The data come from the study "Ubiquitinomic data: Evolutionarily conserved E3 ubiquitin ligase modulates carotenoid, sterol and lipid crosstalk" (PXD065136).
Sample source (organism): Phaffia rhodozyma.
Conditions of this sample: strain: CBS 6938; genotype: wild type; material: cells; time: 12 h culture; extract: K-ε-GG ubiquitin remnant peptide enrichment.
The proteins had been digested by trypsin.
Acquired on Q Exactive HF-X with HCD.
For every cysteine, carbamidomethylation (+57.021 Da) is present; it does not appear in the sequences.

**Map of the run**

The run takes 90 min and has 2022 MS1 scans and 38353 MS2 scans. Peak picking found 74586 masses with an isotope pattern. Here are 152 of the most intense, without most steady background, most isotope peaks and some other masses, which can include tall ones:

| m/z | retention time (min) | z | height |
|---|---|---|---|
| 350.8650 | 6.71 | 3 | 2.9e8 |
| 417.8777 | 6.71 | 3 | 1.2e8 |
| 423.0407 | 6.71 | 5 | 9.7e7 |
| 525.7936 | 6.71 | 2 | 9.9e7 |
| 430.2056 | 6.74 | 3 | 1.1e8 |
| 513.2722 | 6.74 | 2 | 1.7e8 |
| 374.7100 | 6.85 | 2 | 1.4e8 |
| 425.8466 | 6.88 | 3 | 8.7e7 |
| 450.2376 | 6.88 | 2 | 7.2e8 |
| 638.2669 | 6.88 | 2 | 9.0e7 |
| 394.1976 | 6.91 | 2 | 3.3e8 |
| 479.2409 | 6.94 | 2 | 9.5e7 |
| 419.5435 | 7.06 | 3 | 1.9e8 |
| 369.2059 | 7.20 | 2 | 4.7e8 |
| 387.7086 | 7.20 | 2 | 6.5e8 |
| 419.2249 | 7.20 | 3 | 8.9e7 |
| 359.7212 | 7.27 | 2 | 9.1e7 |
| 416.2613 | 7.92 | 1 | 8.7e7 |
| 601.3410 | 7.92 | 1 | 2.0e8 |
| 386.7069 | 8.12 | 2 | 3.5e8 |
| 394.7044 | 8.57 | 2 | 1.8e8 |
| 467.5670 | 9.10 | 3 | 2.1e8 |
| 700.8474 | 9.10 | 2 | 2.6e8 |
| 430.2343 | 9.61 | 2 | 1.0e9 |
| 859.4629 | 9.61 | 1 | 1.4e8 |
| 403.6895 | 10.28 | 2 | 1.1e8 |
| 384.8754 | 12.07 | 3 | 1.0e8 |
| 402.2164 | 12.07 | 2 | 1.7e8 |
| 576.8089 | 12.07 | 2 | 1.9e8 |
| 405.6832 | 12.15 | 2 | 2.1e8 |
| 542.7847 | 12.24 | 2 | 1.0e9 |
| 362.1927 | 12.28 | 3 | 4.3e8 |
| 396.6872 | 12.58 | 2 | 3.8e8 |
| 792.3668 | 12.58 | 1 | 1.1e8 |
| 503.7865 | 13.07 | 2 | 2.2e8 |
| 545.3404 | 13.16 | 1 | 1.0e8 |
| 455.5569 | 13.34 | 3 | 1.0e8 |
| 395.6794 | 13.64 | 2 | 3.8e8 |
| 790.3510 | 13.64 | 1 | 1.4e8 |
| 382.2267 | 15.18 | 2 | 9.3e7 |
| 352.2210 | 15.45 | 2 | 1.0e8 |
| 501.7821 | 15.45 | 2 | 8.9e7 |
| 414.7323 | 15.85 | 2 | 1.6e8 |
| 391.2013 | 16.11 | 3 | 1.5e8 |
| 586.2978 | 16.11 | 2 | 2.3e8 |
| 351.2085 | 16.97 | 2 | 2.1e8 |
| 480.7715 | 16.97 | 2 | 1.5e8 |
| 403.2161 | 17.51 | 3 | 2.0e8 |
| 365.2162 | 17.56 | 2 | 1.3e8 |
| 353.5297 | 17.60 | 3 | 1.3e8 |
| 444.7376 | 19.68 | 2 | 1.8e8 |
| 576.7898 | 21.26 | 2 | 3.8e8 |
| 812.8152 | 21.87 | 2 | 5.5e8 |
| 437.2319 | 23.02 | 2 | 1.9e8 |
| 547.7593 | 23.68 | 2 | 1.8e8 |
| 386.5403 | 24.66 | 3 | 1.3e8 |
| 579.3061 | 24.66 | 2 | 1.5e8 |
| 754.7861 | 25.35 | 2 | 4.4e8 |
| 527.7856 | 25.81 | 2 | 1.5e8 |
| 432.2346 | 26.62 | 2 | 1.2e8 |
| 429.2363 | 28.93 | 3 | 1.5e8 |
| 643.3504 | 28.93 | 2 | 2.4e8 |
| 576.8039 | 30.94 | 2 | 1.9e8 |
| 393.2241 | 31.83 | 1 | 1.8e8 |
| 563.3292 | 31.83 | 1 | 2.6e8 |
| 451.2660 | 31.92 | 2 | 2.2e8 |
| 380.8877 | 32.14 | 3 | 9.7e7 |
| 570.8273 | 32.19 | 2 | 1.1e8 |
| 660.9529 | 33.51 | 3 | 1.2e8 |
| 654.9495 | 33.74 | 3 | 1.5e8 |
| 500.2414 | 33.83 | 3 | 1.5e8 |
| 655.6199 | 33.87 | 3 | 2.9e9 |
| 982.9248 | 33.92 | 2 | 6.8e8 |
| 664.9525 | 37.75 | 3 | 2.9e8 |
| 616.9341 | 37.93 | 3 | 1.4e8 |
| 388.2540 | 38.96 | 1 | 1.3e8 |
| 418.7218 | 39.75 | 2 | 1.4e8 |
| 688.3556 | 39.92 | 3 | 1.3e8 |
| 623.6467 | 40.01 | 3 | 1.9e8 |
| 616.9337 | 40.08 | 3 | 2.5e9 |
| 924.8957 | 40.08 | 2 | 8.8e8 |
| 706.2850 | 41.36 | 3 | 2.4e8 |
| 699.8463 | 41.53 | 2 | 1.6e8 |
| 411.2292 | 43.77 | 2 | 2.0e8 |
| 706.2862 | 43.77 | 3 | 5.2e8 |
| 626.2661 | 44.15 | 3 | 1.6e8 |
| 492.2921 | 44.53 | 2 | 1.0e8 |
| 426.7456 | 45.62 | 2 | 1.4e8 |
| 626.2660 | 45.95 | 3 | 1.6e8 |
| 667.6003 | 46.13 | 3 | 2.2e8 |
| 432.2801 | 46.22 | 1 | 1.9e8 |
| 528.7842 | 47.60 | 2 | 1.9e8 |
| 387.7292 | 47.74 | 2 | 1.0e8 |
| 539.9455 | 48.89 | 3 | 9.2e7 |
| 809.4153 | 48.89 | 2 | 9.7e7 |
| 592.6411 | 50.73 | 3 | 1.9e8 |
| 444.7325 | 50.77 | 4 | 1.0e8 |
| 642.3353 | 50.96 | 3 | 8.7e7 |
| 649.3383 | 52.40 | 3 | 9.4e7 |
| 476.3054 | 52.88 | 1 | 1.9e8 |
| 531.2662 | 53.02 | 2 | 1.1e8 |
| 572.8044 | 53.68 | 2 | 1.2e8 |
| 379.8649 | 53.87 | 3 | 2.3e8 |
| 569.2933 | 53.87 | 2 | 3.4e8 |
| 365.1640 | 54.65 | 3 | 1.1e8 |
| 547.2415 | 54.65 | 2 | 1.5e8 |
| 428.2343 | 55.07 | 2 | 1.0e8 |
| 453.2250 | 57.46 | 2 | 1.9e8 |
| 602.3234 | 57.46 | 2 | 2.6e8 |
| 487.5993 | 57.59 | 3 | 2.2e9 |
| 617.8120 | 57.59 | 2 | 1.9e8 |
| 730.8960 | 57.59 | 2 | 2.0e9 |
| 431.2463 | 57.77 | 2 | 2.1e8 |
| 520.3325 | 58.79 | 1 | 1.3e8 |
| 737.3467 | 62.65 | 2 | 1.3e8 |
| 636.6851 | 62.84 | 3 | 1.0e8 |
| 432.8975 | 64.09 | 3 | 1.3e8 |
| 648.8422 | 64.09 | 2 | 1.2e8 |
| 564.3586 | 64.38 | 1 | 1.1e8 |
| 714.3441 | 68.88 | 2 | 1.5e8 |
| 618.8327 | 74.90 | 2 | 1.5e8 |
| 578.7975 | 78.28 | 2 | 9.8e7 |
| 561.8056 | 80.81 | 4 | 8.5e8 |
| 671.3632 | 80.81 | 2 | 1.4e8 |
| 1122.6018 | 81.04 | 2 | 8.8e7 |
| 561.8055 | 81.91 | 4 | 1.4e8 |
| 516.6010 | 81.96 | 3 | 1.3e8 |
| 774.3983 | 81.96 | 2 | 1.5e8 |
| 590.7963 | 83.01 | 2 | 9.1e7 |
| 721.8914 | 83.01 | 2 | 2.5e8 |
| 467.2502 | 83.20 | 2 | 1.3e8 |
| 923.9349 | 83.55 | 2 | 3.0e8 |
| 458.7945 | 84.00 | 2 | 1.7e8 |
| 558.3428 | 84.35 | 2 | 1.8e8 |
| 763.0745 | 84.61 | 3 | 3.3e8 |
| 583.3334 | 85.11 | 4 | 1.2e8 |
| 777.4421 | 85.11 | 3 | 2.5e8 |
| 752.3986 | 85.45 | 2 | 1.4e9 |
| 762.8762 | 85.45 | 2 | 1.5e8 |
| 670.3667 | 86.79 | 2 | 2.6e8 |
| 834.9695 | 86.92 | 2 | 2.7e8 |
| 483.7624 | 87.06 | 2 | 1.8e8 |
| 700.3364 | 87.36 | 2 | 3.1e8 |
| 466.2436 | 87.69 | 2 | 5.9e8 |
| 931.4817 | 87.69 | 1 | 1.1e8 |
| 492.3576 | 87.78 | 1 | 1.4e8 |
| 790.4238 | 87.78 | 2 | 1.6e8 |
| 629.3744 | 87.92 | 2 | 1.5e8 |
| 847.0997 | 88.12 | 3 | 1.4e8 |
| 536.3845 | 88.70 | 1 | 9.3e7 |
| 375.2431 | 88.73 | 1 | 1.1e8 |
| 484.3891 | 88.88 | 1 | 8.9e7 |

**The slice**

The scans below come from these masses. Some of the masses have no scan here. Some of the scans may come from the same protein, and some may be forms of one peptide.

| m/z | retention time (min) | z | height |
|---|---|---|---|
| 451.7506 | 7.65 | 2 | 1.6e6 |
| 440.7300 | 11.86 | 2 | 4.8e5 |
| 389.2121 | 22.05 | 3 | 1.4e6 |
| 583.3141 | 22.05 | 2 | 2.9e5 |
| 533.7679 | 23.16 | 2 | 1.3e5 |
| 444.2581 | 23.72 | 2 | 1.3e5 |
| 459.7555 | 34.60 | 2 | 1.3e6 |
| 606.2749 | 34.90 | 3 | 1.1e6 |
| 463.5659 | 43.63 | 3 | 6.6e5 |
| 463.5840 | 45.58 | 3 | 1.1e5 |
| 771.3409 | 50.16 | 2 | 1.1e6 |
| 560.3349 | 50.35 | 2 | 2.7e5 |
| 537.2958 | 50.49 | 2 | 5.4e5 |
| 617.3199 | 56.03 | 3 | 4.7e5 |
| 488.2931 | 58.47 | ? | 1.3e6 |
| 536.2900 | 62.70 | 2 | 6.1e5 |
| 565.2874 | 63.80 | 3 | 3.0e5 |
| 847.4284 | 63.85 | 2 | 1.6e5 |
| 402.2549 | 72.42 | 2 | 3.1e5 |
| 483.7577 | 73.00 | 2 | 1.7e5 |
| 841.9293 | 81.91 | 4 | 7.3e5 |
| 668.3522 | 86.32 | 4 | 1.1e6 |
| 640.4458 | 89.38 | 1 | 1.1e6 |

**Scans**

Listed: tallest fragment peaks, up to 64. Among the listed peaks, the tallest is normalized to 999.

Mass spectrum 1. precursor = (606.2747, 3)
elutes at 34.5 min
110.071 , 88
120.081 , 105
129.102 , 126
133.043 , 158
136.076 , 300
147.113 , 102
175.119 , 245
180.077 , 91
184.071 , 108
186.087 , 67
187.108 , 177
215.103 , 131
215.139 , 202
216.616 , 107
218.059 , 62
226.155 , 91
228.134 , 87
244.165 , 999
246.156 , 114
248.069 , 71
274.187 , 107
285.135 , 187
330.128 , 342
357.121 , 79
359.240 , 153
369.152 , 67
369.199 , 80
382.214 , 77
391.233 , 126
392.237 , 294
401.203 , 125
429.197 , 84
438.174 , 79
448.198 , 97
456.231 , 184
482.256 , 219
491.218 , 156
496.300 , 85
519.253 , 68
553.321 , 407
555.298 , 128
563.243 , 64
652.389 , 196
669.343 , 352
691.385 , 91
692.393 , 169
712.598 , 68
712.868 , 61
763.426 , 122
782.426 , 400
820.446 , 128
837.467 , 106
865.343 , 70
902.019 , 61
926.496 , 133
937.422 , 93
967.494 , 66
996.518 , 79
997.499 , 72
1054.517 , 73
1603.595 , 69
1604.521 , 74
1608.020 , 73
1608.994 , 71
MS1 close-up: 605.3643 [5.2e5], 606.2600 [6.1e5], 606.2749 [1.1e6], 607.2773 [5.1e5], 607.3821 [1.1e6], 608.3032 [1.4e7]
What it could be: no confident match

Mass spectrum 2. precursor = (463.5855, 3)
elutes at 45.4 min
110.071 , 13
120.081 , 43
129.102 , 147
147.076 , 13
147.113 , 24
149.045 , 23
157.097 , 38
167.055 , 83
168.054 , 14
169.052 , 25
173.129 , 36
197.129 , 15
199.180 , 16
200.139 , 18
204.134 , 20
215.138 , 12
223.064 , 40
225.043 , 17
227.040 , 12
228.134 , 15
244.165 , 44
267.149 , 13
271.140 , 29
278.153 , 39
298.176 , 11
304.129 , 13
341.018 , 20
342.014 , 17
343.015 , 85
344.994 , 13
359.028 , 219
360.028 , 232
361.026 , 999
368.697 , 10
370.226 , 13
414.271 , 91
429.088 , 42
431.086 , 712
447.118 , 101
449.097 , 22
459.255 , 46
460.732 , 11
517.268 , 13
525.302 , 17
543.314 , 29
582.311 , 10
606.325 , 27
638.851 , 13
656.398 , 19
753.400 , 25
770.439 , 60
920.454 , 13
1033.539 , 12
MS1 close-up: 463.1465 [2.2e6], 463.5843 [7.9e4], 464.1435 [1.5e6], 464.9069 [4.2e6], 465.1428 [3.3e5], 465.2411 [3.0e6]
What it could be: unknown
Part of the spectrum fits: GVNLEPIGK (2+), giving 147.113 is y1; 157.097 is b2; 204.134 is y2; 271.140 is b3; 414.271 is y4; 543.314 is y5; 656.398 is y6; 770.439 is y7

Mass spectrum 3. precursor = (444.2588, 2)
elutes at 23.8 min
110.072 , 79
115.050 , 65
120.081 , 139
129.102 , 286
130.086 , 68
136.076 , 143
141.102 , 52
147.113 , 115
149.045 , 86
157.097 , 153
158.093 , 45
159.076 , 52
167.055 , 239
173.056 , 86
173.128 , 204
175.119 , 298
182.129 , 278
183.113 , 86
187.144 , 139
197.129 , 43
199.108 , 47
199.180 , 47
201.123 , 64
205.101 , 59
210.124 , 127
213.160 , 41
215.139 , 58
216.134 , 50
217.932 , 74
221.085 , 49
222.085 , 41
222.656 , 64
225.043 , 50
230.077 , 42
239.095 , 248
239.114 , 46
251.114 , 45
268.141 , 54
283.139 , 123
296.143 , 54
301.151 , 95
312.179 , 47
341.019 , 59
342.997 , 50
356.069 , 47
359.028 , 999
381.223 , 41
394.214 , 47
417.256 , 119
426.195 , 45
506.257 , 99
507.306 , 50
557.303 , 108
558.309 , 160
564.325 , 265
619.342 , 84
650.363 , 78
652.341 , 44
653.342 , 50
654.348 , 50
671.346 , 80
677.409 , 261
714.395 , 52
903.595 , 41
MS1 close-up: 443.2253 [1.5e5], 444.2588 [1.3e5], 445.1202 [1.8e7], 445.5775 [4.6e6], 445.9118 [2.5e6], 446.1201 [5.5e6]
What it could be: unidentified

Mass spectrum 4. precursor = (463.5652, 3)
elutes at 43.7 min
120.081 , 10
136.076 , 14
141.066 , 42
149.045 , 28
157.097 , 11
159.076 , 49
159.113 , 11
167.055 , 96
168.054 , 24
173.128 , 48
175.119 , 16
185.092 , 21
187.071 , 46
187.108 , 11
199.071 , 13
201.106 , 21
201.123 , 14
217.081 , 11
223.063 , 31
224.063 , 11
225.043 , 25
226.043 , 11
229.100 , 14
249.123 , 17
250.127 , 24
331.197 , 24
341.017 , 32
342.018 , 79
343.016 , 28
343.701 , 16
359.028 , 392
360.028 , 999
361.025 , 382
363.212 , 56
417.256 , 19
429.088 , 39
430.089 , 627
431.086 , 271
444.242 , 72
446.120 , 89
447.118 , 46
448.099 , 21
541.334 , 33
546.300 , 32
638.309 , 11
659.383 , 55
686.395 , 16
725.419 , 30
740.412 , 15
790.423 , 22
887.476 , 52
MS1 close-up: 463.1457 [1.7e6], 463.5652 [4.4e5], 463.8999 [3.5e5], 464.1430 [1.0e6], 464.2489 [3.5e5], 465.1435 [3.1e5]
What it could be:
#1 GEESVPMLEK[+114.0429]R | high, 90%
Source protein: GDP-fucose transporter (A0A0F7SFY4, Phaffia rhodozyma)
Peak annotations: 444.242 is y6^2; 659.383 is y4; 887.476 is y6; 159.076 is a2; 187.071 is b2; 546.300 is y3; 790.423 is y5; 417.256 is y2; 175.119 is y1

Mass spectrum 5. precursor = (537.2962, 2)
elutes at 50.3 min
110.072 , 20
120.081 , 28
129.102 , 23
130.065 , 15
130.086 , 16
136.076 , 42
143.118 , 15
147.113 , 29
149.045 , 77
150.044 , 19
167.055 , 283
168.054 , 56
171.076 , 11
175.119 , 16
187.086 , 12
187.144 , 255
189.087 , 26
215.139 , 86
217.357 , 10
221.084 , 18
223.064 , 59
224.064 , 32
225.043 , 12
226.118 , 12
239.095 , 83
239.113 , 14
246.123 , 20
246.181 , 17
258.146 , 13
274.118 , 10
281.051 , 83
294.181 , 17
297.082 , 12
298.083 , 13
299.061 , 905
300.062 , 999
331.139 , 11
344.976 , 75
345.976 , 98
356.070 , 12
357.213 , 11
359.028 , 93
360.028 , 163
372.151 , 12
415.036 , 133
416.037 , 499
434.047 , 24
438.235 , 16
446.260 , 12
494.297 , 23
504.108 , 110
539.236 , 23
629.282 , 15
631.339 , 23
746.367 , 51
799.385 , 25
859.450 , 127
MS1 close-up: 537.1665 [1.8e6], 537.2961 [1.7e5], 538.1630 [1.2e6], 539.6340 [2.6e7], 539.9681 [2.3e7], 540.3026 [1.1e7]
What it could be:
#1 TLLDNAAEVK | high, 90%
Source protein: RNA helicase (A0A0F7SJ58, Phaffia rhodozyma)
Peak annotations: 187.144 is a2; 859.450 is y8; 215.139 is b2; 746.367 is y7; 147.113 is y1; 631.339 is y6; 129.102 is y1-H2O; 246.181 is y2; 130.086 is y1-NH3; 446.260 is y4; 357.213 is y3-H2O

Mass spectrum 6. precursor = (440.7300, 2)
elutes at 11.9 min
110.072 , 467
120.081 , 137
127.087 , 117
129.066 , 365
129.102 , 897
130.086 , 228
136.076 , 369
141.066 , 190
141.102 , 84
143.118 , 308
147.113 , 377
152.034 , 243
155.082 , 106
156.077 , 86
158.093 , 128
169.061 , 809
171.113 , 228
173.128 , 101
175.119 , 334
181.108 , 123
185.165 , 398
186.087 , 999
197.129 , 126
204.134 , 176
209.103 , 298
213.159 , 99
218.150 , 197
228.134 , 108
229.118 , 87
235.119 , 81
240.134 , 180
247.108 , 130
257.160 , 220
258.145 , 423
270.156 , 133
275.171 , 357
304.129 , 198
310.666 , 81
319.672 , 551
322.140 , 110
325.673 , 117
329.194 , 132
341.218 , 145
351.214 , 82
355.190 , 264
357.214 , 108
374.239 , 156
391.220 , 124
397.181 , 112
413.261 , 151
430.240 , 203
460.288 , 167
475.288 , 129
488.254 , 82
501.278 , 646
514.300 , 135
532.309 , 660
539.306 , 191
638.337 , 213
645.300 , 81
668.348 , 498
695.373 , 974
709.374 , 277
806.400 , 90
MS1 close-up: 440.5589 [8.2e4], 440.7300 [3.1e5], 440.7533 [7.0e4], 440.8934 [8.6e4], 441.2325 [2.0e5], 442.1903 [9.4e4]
What it could be:
#1 GQYGTVQK | very high, 99%
Source protein: mitogen-activated protein kinase kinase (A0A0F7ST14, Phaffia rhodozyma)
Peak annotations: 186.087 is b2; 695.373 is y6; 129.102 is y1-H2O; 169.061 is b2-NH3; 532.309 is y5; 258.145 is y2-NH3; 147.113 is y1; 136.076 is Y immonium; 275.171 is y2; 130.086 is y1-NH3; 257.160 is y2-H2O; 304.129 is internal-YGT-H2O; 374.239 is y3; 514.300 is y5-H2O; 475.288 is y4; 158.093 is a2; 322.140 is internal-YGT; 357.214 is y3-NH3; 806.400 is y7-NH3

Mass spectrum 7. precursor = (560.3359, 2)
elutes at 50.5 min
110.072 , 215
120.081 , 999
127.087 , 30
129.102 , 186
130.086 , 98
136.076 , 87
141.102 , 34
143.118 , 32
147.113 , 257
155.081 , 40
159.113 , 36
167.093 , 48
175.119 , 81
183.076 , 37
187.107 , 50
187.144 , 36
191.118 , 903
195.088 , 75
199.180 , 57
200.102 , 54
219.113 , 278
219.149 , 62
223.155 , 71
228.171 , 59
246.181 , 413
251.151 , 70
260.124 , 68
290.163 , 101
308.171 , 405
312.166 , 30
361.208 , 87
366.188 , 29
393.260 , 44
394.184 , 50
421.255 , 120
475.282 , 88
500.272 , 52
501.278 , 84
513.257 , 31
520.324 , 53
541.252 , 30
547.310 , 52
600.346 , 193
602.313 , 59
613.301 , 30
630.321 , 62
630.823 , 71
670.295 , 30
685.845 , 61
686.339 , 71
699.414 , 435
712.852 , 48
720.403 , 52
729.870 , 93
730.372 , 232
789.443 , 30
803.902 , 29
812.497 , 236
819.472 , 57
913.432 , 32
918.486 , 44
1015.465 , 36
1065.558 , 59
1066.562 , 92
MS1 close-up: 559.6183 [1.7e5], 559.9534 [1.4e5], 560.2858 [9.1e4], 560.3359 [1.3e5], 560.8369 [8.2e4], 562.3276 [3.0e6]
What it could be:
#1 GLHIVVATPGR | very high, 99%
Source protein: RNA helicase (A0A0F7SJ58, Phaffia rhodozyma)
Peak annotations: 699.414 is y7; 308.171 is b3; 812.497 is y8; 110.072 is H immonium; 600.346 is y6; 421.255 is b4; 290.163 is b3-H2O; 475.282 is y9^2; 501.278 is y5; 175.119 is y1; 520.324 is b5; 393.260 is a4; 143.118 is a2; 312.166 is y3-NH3

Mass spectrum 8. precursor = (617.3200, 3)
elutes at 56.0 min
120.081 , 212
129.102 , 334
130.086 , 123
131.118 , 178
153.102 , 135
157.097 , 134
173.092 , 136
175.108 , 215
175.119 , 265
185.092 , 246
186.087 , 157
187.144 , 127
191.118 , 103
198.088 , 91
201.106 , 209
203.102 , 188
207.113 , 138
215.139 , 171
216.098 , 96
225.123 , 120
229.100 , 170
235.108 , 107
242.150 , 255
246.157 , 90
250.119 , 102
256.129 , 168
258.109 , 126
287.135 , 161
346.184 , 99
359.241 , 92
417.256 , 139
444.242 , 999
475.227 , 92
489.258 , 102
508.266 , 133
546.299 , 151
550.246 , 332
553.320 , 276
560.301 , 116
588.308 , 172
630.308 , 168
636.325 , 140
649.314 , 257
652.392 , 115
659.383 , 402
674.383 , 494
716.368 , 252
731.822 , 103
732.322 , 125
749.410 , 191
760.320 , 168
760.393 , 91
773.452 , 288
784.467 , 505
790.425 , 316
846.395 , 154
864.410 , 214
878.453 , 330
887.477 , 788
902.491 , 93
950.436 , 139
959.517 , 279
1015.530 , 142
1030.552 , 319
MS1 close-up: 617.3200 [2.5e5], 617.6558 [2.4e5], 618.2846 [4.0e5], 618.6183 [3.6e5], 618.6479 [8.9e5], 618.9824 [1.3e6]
Compared with scan 4, the neutral mass is about 461.26 Da heavier. Recurring here: that scan's y1, y2, y3, y4, y5, y6 and y6^2.
What it could be:
#1 SFVKGEESVPMLEK[+114.0429]R | very high, 98%
Source protein: GDP-fucose transporter (A0A0F7SFY4, Phaffia rhodozyma)
Peak annotations: 444.242 is y6^2; 887.477 is y6; 659.383 is y4; 790.425 is y5; 175.119 is y1; 864.410 is b8; 120.081 is F immonium; 588.308 is y14^3; 846.395 is b8-H2O; 546.299 is y3; 417.256 is y2; 207.113 is a2; 235.108 is b2
Probably co-isolated: TTAGEVGEVLTR (2+), giving 203.102 is b2; 674.383 is y6; 773.452 is y7; 902.491 is y8; 959.517 is y9; 1030.552 is y10

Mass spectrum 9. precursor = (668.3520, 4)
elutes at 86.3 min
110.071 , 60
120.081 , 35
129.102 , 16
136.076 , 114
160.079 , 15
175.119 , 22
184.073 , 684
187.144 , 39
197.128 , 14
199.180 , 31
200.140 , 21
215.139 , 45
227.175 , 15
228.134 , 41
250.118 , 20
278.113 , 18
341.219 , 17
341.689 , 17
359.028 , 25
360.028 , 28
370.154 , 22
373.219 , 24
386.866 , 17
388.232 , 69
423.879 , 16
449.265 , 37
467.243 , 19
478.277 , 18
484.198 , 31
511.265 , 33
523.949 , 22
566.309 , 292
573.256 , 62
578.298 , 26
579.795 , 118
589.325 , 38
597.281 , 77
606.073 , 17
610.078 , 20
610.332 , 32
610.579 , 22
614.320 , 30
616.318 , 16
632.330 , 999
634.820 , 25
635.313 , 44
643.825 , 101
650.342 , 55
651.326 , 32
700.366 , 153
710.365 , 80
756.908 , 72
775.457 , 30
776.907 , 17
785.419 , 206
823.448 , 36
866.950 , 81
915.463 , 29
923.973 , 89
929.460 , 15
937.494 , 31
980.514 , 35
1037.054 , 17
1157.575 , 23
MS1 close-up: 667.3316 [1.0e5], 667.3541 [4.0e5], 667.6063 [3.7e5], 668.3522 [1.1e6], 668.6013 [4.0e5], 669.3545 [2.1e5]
What it could be:
#1 MTHNLLINYGLLQHMDVFRPTR isolated at M+1 | very high, 99%
Source protein: histone deacetylase (A0A0F7SKQ2, Phaffia rhodozyma)
Peak annotations: 785.419 is y13^2; 700.366 is y11^2; 579.795 is y9^2; 136.076 is Y immonium; 643.825 is y10^2; 923.973 is y15^2; 866.950 is y14^2; 710.365 is b6; 597.281 is b5; 756.908 is y12^2; 388.232 is y6^2; 110.071 is H immonium; 635.313 is y10-NH3^2; 823.448 is b7; 120.081 is F immonium; 980.514 is y16^2; 511.265 is y8^2; 610.332 is y20^4 iso1; 484.198 is b4; 937.494 is b8; 775.457 is y6; 915.463 is y15-NH3^2; 578.298 is y14^3; 634.820 is y10-H2O^2; 373.219 is y3; 1157.575 is b10; 175.119 is y1; 370.154 is b3; 523.949 is y13^3; 610.579 is y20^4 iso2; 610.078 is y20^4; 467.243 is y11^3; 478.277 is internal-HNLL; 776.907 is y13-NH3^2; 1037.054 is y17^2; 386.866 is y9^3; 341.219 is internal-NLL; 616.318 is y15^3

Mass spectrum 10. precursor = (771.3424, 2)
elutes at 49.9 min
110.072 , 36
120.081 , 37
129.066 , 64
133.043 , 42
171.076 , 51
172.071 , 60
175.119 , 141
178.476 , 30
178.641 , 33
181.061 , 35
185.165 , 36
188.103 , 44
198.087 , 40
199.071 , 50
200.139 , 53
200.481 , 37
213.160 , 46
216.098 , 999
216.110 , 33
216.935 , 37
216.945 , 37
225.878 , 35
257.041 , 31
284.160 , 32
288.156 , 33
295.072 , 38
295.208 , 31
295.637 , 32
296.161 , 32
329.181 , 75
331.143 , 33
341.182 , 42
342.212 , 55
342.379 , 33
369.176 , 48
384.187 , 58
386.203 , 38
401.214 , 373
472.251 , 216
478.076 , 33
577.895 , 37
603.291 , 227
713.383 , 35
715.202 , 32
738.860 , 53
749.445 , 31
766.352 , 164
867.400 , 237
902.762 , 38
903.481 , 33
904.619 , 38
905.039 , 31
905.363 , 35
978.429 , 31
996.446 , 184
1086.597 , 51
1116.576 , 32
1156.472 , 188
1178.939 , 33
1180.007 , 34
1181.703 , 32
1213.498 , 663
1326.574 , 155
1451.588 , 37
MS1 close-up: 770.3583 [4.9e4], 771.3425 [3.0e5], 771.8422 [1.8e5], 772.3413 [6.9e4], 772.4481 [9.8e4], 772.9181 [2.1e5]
What it could be:
#1 TNIGCETYMAPER | very high, 99%
Source protein: mitogen-activated protein kinase kinase (A0A0F7ST14, Phaffia rhodozyma)
Peak annotations: 216.098 is b2; 1213.498 is y10; 401.214 is y3; 867.400 is y7; 603.291 is y5; 472.251 is y4; 1156.472 is y9; 996.446 is y8; 766.352 is y6; 1326.574 is y11; 175.119 is y1; 329.181 is b3; 384.187 is y3-NH3; 199.071 is b2-NH3; 369.176 is b4-NH3; 188.103 is a2; 133.043 is C(cam) immonium; 198.087 is b2-H2O; 386.203 is b4; 331.143 is internal-IGC; 978.429 is y8-H2O

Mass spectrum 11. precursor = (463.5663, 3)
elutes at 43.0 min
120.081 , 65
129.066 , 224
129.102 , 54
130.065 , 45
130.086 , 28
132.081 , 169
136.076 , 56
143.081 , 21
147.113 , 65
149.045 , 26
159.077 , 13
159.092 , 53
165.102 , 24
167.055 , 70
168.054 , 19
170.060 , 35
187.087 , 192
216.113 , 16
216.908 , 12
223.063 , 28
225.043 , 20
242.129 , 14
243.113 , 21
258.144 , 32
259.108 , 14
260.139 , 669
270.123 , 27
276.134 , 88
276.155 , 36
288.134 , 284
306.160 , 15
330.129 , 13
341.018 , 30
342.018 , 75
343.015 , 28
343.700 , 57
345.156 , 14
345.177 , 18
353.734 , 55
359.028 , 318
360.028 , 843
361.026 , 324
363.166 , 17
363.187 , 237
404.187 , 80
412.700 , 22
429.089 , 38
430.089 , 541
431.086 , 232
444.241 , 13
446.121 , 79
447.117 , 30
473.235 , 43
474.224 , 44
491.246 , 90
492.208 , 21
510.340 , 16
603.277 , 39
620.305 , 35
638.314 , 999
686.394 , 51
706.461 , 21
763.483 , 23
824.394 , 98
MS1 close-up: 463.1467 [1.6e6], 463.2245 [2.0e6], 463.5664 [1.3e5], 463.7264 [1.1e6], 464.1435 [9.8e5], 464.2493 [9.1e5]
What it could be:
#1 GEESVPMLEK[+114.0429]R | low, 55%
Source protein: GDP-fucose transporter (A0A0F7SFY4, Phaffia rhodozyma), if the peptide is right
Peak annotations: 159.077 is a2; 444.241 is y6^2
Probably co-isolated: TWFQSEK (2+), giving 147.113 is y1; 276.155 is y2; 288.134 is b2; 363.187 is y3; 491.246 is y4; 638.314 is y5; 824.394 is y6

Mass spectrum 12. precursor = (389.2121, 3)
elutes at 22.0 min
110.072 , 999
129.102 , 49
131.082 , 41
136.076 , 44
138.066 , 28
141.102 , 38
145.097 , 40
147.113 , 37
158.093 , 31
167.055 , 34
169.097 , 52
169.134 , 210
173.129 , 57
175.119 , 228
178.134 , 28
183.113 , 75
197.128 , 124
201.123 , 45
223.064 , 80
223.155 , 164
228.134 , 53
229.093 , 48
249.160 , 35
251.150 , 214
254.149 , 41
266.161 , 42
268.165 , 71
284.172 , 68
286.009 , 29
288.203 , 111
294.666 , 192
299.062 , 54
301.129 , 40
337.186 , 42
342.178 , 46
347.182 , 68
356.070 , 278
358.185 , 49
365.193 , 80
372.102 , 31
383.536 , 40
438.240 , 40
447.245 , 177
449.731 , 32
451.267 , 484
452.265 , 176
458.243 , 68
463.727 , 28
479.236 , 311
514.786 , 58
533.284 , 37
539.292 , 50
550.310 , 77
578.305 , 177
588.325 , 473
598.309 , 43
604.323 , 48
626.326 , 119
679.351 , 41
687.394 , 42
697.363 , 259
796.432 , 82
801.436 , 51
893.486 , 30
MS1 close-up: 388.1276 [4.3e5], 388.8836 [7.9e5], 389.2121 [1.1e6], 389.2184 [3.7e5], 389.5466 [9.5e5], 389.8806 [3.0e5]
What it could be:
#1 HLNNVHYLR | very high, 99%
Source protein: Thioesterase/thiol ester dehydrase-isomerase (A0A0F7SVM4, Phaffia rhodozyma)
Peak annotations: 110.072 is H immonium; 451.267 is y3; 588.325 is y4; 479.236 is b4; 175.119 is y1; 251.150 is b2; 294.666 is y4^2; 578.305 is b5; 223.155 is a2; 288.203 is y2; 365.193 is b3; 550.310 is a5; 347.182 is b3-H2O; 458.243 is y7^2; 514.786 is y8^2; 228.134 is internal-LN; 801.436 is y6; 358.185 is b6^2; 229.093 is internal-NN; 342.178 is internal-LNN; 136.076 is Y immonium; 687.394 is y5; 301.129 is internal-HY; 383.536 is parent-NH3^3; 449.731 is y7-NH3^2; 158.093 is y1-NH3

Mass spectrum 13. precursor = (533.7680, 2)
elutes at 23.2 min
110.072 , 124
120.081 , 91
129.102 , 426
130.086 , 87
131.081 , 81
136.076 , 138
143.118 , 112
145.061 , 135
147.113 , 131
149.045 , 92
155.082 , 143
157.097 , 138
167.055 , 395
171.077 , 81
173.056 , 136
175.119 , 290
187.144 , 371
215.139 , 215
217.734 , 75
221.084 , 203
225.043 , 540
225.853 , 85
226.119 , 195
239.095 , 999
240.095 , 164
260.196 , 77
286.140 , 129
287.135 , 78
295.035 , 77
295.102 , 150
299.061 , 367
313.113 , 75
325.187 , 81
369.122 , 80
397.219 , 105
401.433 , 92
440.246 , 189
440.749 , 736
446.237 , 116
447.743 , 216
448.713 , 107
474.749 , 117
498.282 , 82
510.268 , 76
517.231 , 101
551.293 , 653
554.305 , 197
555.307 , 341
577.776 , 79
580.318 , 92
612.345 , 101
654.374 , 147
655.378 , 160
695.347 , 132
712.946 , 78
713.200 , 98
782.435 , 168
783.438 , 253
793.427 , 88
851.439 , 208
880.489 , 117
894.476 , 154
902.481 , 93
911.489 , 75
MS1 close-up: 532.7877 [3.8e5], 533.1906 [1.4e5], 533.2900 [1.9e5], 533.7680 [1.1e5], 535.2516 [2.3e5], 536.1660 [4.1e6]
What it could be: unidentified

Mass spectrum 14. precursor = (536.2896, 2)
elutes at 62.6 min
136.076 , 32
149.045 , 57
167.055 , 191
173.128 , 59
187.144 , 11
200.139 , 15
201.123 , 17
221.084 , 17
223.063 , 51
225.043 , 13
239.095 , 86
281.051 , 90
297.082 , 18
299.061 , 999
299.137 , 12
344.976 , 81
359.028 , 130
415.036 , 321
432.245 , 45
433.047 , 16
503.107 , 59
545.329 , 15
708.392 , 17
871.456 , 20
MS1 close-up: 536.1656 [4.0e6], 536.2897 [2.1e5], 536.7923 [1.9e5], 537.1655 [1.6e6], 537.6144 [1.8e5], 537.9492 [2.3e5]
What it could be:
#1 SLYYLPSTK | high, 90%
Source protein: histone deacetylase (A0A0F7SKQ2, Phaffia rhodozyma)
Peak annotations: 173.128 is a2; 432.245 is y4; 136.076 is Y immonium; 871.456 is y7; 708.392 is y6; 201.123 is b2; 545.329 is y5

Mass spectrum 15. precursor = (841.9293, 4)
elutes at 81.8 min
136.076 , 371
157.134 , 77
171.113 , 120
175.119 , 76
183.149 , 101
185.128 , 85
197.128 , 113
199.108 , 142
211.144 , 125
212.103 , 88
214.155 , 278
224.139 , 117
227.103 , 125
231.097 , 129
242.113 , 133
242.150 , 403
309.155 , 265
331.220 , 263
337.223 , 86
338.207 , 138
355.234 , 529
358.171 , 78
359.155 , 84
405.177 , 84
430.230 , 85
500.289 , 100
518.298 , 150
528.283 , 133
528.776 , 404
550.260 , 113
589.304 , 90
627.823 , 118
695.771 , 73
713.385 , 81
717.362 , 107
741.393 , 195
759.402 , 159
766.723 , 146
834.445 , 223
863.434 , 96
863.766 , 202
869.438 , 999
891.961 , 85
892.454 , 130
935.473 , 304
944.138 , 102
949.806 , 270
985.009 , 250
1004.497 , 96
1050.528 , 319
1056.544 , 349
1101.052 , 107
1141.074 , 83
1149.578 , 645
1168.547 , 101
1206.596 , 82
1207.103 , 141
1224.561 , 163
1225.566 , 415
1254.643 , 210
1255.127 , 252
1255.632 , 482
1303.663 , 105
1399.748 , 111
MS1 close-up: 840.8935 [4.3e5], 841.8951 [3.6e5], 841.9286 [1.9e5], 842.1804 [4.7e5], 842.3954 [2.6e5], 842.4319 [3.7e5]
What it could be:
#1 QLIYPGSPPNPTMVSDLEK[+114.0429]QPPTNTVDRR | very high, 99%
Source protein: Synaptic vesicle transporter SVOP and related transporters (Major facilitator superfamily) (A0A0F7SYZ6, Phaffia rhodozyma)
Peak annotations: 869.438 is y22^3; 1149.578 is y19^2; 355.234 is b3; 1255.632 is y21^2 iso1; 242.150 is b2; 136.076 is Y immonium; 1050.528 is y17^2; 935.473 is y15^2; 214.155 is a2; 949.806 is y25^3; 309.155 is internal-PPN; 331.220 is y2; 1255.127 is y21^2; 985.009 is y16^2; 834.445 is y13^2; 741.393 is b7-H2O; 759.402 is b7; 518.298 is b4; 766.723 is y19^3; 199.108 is internal-PT; 1207.103 is y20^2 iso1; 338.207 is b3-NH3; 528.283 is y9^2; 242.113 is internal-PGS; 171.113 is internal-PT-CO; 224.139 is b2-H2O; 550.260 is internal-PGSPPN; 1101.052 is y18^2; 1303.663 is y22^2; 500.289 is b4-H2O; 212.103 is internal-PN; 337.223 is b3-H2O; 891.961 is y14^2; 405.177 is internal-YPGS; 1141.074 is y19-NH3^2; 1206.596 is y20^2; 713.385 is y11^2; 175.119 is y1

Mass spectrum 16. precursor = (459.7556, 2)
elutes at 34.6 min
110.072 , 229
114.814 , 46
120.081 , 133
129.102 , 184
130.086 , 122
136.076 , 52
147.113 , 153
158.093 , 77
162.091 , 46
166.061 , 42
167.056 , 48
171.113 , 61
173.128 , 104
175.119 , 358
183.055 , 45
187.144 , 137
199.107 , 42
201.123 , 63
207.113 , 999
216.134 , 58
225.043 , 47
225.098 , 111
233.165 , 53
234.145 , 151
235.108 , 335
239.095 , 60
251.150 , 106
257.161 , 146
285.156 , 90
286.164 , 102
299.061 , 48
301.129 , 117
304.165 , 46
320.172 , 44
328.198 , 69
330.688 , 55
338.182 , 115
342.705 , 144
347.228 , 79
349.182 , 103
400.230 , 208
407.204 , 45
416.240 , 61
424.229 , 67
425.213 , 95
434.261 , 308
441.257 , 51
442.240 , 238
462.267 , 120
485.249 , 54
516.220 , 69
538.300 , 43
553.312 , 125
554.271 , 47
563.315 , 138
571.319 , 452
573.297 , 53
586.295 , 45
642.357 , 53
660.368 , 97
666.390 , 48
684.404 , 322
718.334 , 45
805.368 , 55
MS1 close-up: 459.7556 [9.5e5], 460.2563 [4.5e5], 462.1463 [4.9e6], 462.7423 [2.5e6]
What it could be:
#1 SFIHSLSK | very high, 99%
Source protein: Synaptic vesicle transporter SVOP and related transporters (Major facilitator superfamily) (A0A0F7SYZ6, Phaffia rhodozyma)
Peak annotations: 207.113 is a2; 571.319 is y5; 235.108 is b2; 684.404 is y6; 434.261 is y4; 110.072 is H immonium; 129.102 is y1-H2O; 147.113 is y1; 234.145 is y2; 342.705 is y6^2; 120.081 is F immonium; 553.312 is y5-H2O; 130.086 is y1-NH3; 338.182 is internal-IHS; 225.098 is internal-HS; 251.150 is internal-IH; 173.128 is internal-SL-CO; 286.164 is y5^2; 425.213 is internal-HSLS; 347.228 is y3; 201.123 is internal-SL; 416.240 is y7^2; 216.134 is y2-H2O; 485.249 is b4; 666.390 is y6-H2O; 554.271 is b5-H2O; 320.172 is internal-IHS-H2O

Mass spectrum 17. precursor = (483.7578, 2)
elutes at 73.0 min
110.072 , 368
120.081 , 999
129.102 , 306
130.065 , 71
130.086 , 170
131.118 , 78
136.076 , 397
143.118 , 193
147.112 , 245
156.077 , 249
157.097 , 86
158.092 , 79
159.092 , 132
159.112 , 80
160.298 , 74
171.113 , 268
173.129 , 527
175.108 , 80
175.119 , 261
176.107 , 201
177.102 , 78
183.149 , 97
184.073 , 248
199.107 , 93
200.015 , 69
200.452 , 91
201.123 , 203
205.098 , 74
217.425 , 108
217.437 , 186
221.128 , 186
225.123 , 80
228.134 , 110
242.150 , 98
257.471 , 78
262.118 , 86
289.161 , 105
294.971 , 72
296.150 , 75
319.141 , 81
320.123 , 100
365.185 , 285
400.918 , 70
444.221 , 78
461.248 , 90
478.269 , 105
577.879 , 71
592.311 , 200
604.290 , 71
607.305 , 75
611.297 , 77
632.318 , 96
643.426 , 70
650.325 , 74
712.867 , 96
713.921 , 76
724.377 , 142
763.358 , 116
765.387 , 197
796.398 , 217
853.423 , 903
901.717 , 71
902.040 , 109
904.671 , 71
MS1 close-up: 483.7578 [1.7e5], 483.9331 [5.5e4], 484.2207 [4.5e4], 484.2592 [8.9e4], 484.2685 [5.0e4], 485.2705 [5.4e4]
What it could be:
#1 LGGFNLSMK | very high, 99%
Source protein: histone deacetylase (A0A0F7SKQ2, Phaffia rhodozyma)
Peak annotations: 120.081 is F immonium; 853.423 is y8; 129.102 is y1-H2O; 365.185 is y3; 171.113 is b2; 147.112 is y1; 796.398 is y7; 592.311 is y5; 143.118 is a2; 130.086 is y1-NH3; 228.134 is b3; 478.269 is y4; 262.118 is internal-GGF; 319.141 is internal-GFN

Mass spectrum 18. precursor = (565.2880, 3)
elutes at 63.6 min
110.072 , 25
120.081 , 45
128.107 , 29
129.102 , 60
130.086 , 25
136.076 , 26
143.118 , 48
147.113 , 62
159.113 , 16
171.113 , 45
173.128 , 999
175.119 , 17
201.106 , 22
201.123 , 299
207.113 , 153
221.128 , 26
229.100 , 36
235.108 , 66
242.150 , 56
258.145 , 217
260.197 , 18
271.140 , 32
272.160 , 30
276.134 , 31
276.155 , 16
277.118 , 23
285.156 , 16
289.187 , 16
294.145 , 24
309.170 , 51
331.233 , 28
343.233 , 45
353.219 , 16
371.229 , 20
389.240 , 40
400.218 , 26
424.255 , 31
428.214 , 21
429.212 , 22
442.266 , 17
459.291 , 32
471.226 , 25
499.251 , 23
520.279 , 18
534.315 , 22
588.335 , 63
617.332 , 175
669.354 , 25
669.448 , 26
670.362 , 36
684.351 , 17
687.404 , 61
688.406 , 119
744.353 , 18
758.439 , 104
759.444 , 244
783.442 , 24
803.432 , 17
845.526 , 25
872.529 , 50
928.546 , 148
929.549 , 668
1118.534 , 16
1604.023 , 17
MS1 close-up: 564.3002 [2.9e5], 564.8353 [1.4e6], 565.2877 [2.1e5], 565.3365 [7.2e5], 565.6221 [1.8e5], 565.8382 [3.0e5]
What it could be:
#1 SFVK[+114.0429]GEESVPMLEK | very high, 99%
Source protein: GDP-fucose transporter (A0A0F7SFY4, Phaffia rhodozyma)
Peak annotations: 258.145 is y2-H2O; 617.332 is y5; 207.113 is a2; 235.108 is b2; 147.113 is y1; 129.102 is y1-H2O; 309.170 is y5^2; 120.081 is F immonium; 389.240 is y3; 130.086 is y1-NH3; 371.229 is y3-H2O; 520.279 is y4; 803.432 is y7; 1118.534 is y10; 276.155 is y2
Probably co-isolated: TVGLAVEQAIK (2+), giving 201.123 is b2; 260.197 is y2; 331.233 is y3; 442.266 is b5; 459.291 is y4; 588.335 is y5; 687.404 is y6; 758.439 is y7; 928.546 is y9

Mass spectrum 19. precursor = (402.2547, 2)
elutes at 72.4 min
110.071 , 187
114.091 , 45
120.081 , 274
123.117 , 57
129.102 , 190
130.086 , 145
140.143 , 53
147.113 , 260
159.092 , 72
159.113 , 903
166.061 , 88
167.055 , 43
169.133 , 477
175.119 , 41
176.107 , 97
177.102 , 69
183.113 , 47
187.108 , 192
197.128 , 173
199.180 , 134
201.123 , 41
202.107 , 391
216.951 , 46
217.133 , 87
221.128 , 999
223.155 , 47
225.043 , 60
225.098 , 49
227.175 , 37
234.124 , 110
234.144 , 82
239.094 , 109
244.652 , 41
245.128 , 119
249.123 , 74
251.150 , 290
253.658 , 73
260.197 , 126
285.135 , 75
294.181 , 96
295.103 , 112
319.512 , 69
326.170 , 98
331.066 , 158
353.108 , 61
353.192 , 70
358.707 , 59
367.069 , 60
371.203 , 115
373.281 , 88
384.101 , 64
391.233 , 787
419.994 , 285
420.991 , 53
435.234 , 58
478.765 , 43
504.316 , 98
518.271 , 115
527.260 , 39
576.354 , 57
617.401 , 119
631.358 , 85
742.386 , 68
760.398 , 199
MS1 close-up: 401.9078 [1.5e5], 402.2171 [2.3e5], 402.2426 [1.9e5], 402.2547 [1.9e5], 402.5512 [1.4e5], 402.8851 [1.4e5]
What it could be:
#1 SVLIPFK | very high, 99%
Source protein: Synaptic vesicle transporter SVOP and related transporters (Major facilitator superfamily) (A0A0F7SYZ6, Phaffia rhodozyma)
Peak annotations: 159.113 is a2; 391.233 is y3; 120.081 is F immonium; 147.113 is y1; 187.108 is b2; 129.102 is y1-H2O; 130.086 is y1-NH3; 617.401 is y5; 504.316 is y4; 294.181 is y2

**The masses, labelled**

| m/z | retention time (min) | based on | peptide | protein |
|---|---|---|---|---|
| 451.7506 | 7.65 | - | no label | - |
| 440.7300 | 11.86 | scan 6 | GQYGTVQK | mitogen-activated protein kinase kinase (A0A0F7ST14) |
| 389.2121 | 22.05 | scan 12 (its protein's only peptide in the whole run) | HLNNVHYLR | Thioesterase/thiol ester dehydrase-isomerase (A0A0F7SVM4) (rests on one peptide) |
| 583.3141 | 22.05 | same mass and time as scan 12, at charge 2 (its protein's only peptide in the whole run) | HLNNVHYLR | Thioesterase/thiol ester dehydrase-isomerase (A0A0F7SVM4) (rests on one peptide) |
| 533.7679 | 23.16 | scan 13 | no label | - |
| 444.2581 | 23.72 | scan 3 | no label | - |
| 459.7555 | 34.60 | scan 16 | SFIHSLSK | Synaptic vesicle transporter SVOP and related transporters (Major facilitator superfamily) (A0A0F7SYZ6) |
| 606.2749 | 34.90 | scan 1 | no label | - |
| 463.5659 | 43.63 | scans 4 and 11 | GEESVPMLEK[+114.0429]R | GDP-fucose transporter (A0A0F7SFY4) |
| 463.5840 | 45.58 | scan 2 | no label | - |
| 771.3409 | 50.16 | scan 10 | TNIGCETYMAPER | mitogen-activated protein kinase kinase (A0A0F7ST14) |
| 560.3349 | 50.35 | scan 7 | GLHIVVATPGR | RNA helicase (A0A0F7SJ58) |
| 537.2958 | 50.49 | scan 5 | TLLDNAAEVK | RNA helicase (A0A0F7SJ58) |
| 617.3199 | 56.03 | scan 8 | SFVKGEESVPMLEK[+114.0429]R | GDP-fucose transporter (A0A0F7SFY4) |
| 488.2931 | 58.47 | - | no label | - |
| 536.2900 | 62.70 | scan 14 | SLYYLPSTK | histone deacetylase (A0A0F7SKQ2) |
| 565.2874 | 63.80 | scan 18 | SFVK[+114.0429]GEESVPMLEK | GDP-fucose transporter (A0A0F7SFY4) |
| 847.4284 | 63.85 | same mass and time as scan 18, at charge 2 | SFVK[+114.0429]GEESVPMLEK | GDP-fucose transporter (A0A0F7SFY4) |
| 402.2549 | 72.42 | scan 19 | SVLIPFK | Synaptic vesicle transporter SVOP and related transporters (Major facilitator superfamily) (A0A0F7SYZ6) |
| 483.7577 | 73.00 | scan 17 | LGGFNLSMK | histone deacetylase (A0A0F7SKQ2) |
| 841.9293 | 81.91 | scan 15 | QLIYPGSPPNPTMVSDLEK[+114.0429]QPPTNTVDRR | Synaptic vesicle transporter SVOP and related transporters (Major facilitator superfamily) (A0A0F7SYZ6) |
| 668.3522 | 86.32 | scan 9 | MTHNLLINYGLLQHMDVFRPTR isolated at M+1 | histone deacetylase (A0A0F7SKQ2) |
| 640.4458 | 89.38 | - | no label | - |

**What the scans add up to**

- Scans 4, 8 and 18: 3 peptides of GDP-fucose transporter (A0A0F7SFY4, Phaffia rhodozyma). These scans cover residues 372-386 of its 486 residues. Scan 11 may belong here too.
- Scans 5 and 7: 2 peptides of RNA helicase (A0A0F7SJ58, Phaffia rhodozyma). These scans cover residues 95-104 and 325-335 of its 625 residues.
- Scans 6 and 10: 2 peptides of mitogen-activated protein kinase kinase (A0A0F7ST14, Phaffia rhodozyma). These scans cover residues 281-288 and 425-437 of its 582 residues.
- Scans 9, 14 and 17: 3 peptides of histone deacetylase (A0A0F7SKQ2, Phaffia rhodozyma). These scans cover residues 54-75, 288-296 and 576-584 of its 708 residues.
- Scans 15, 16 and 19: 3 peptides of Synaptic vesicle transporter SVOP and related transporters (Major facilitator superfamily) (A0A0F7SYZ6, Phaffia rhodozyma). These scans cover residues 35-63 and 311-325 of its 539 residues.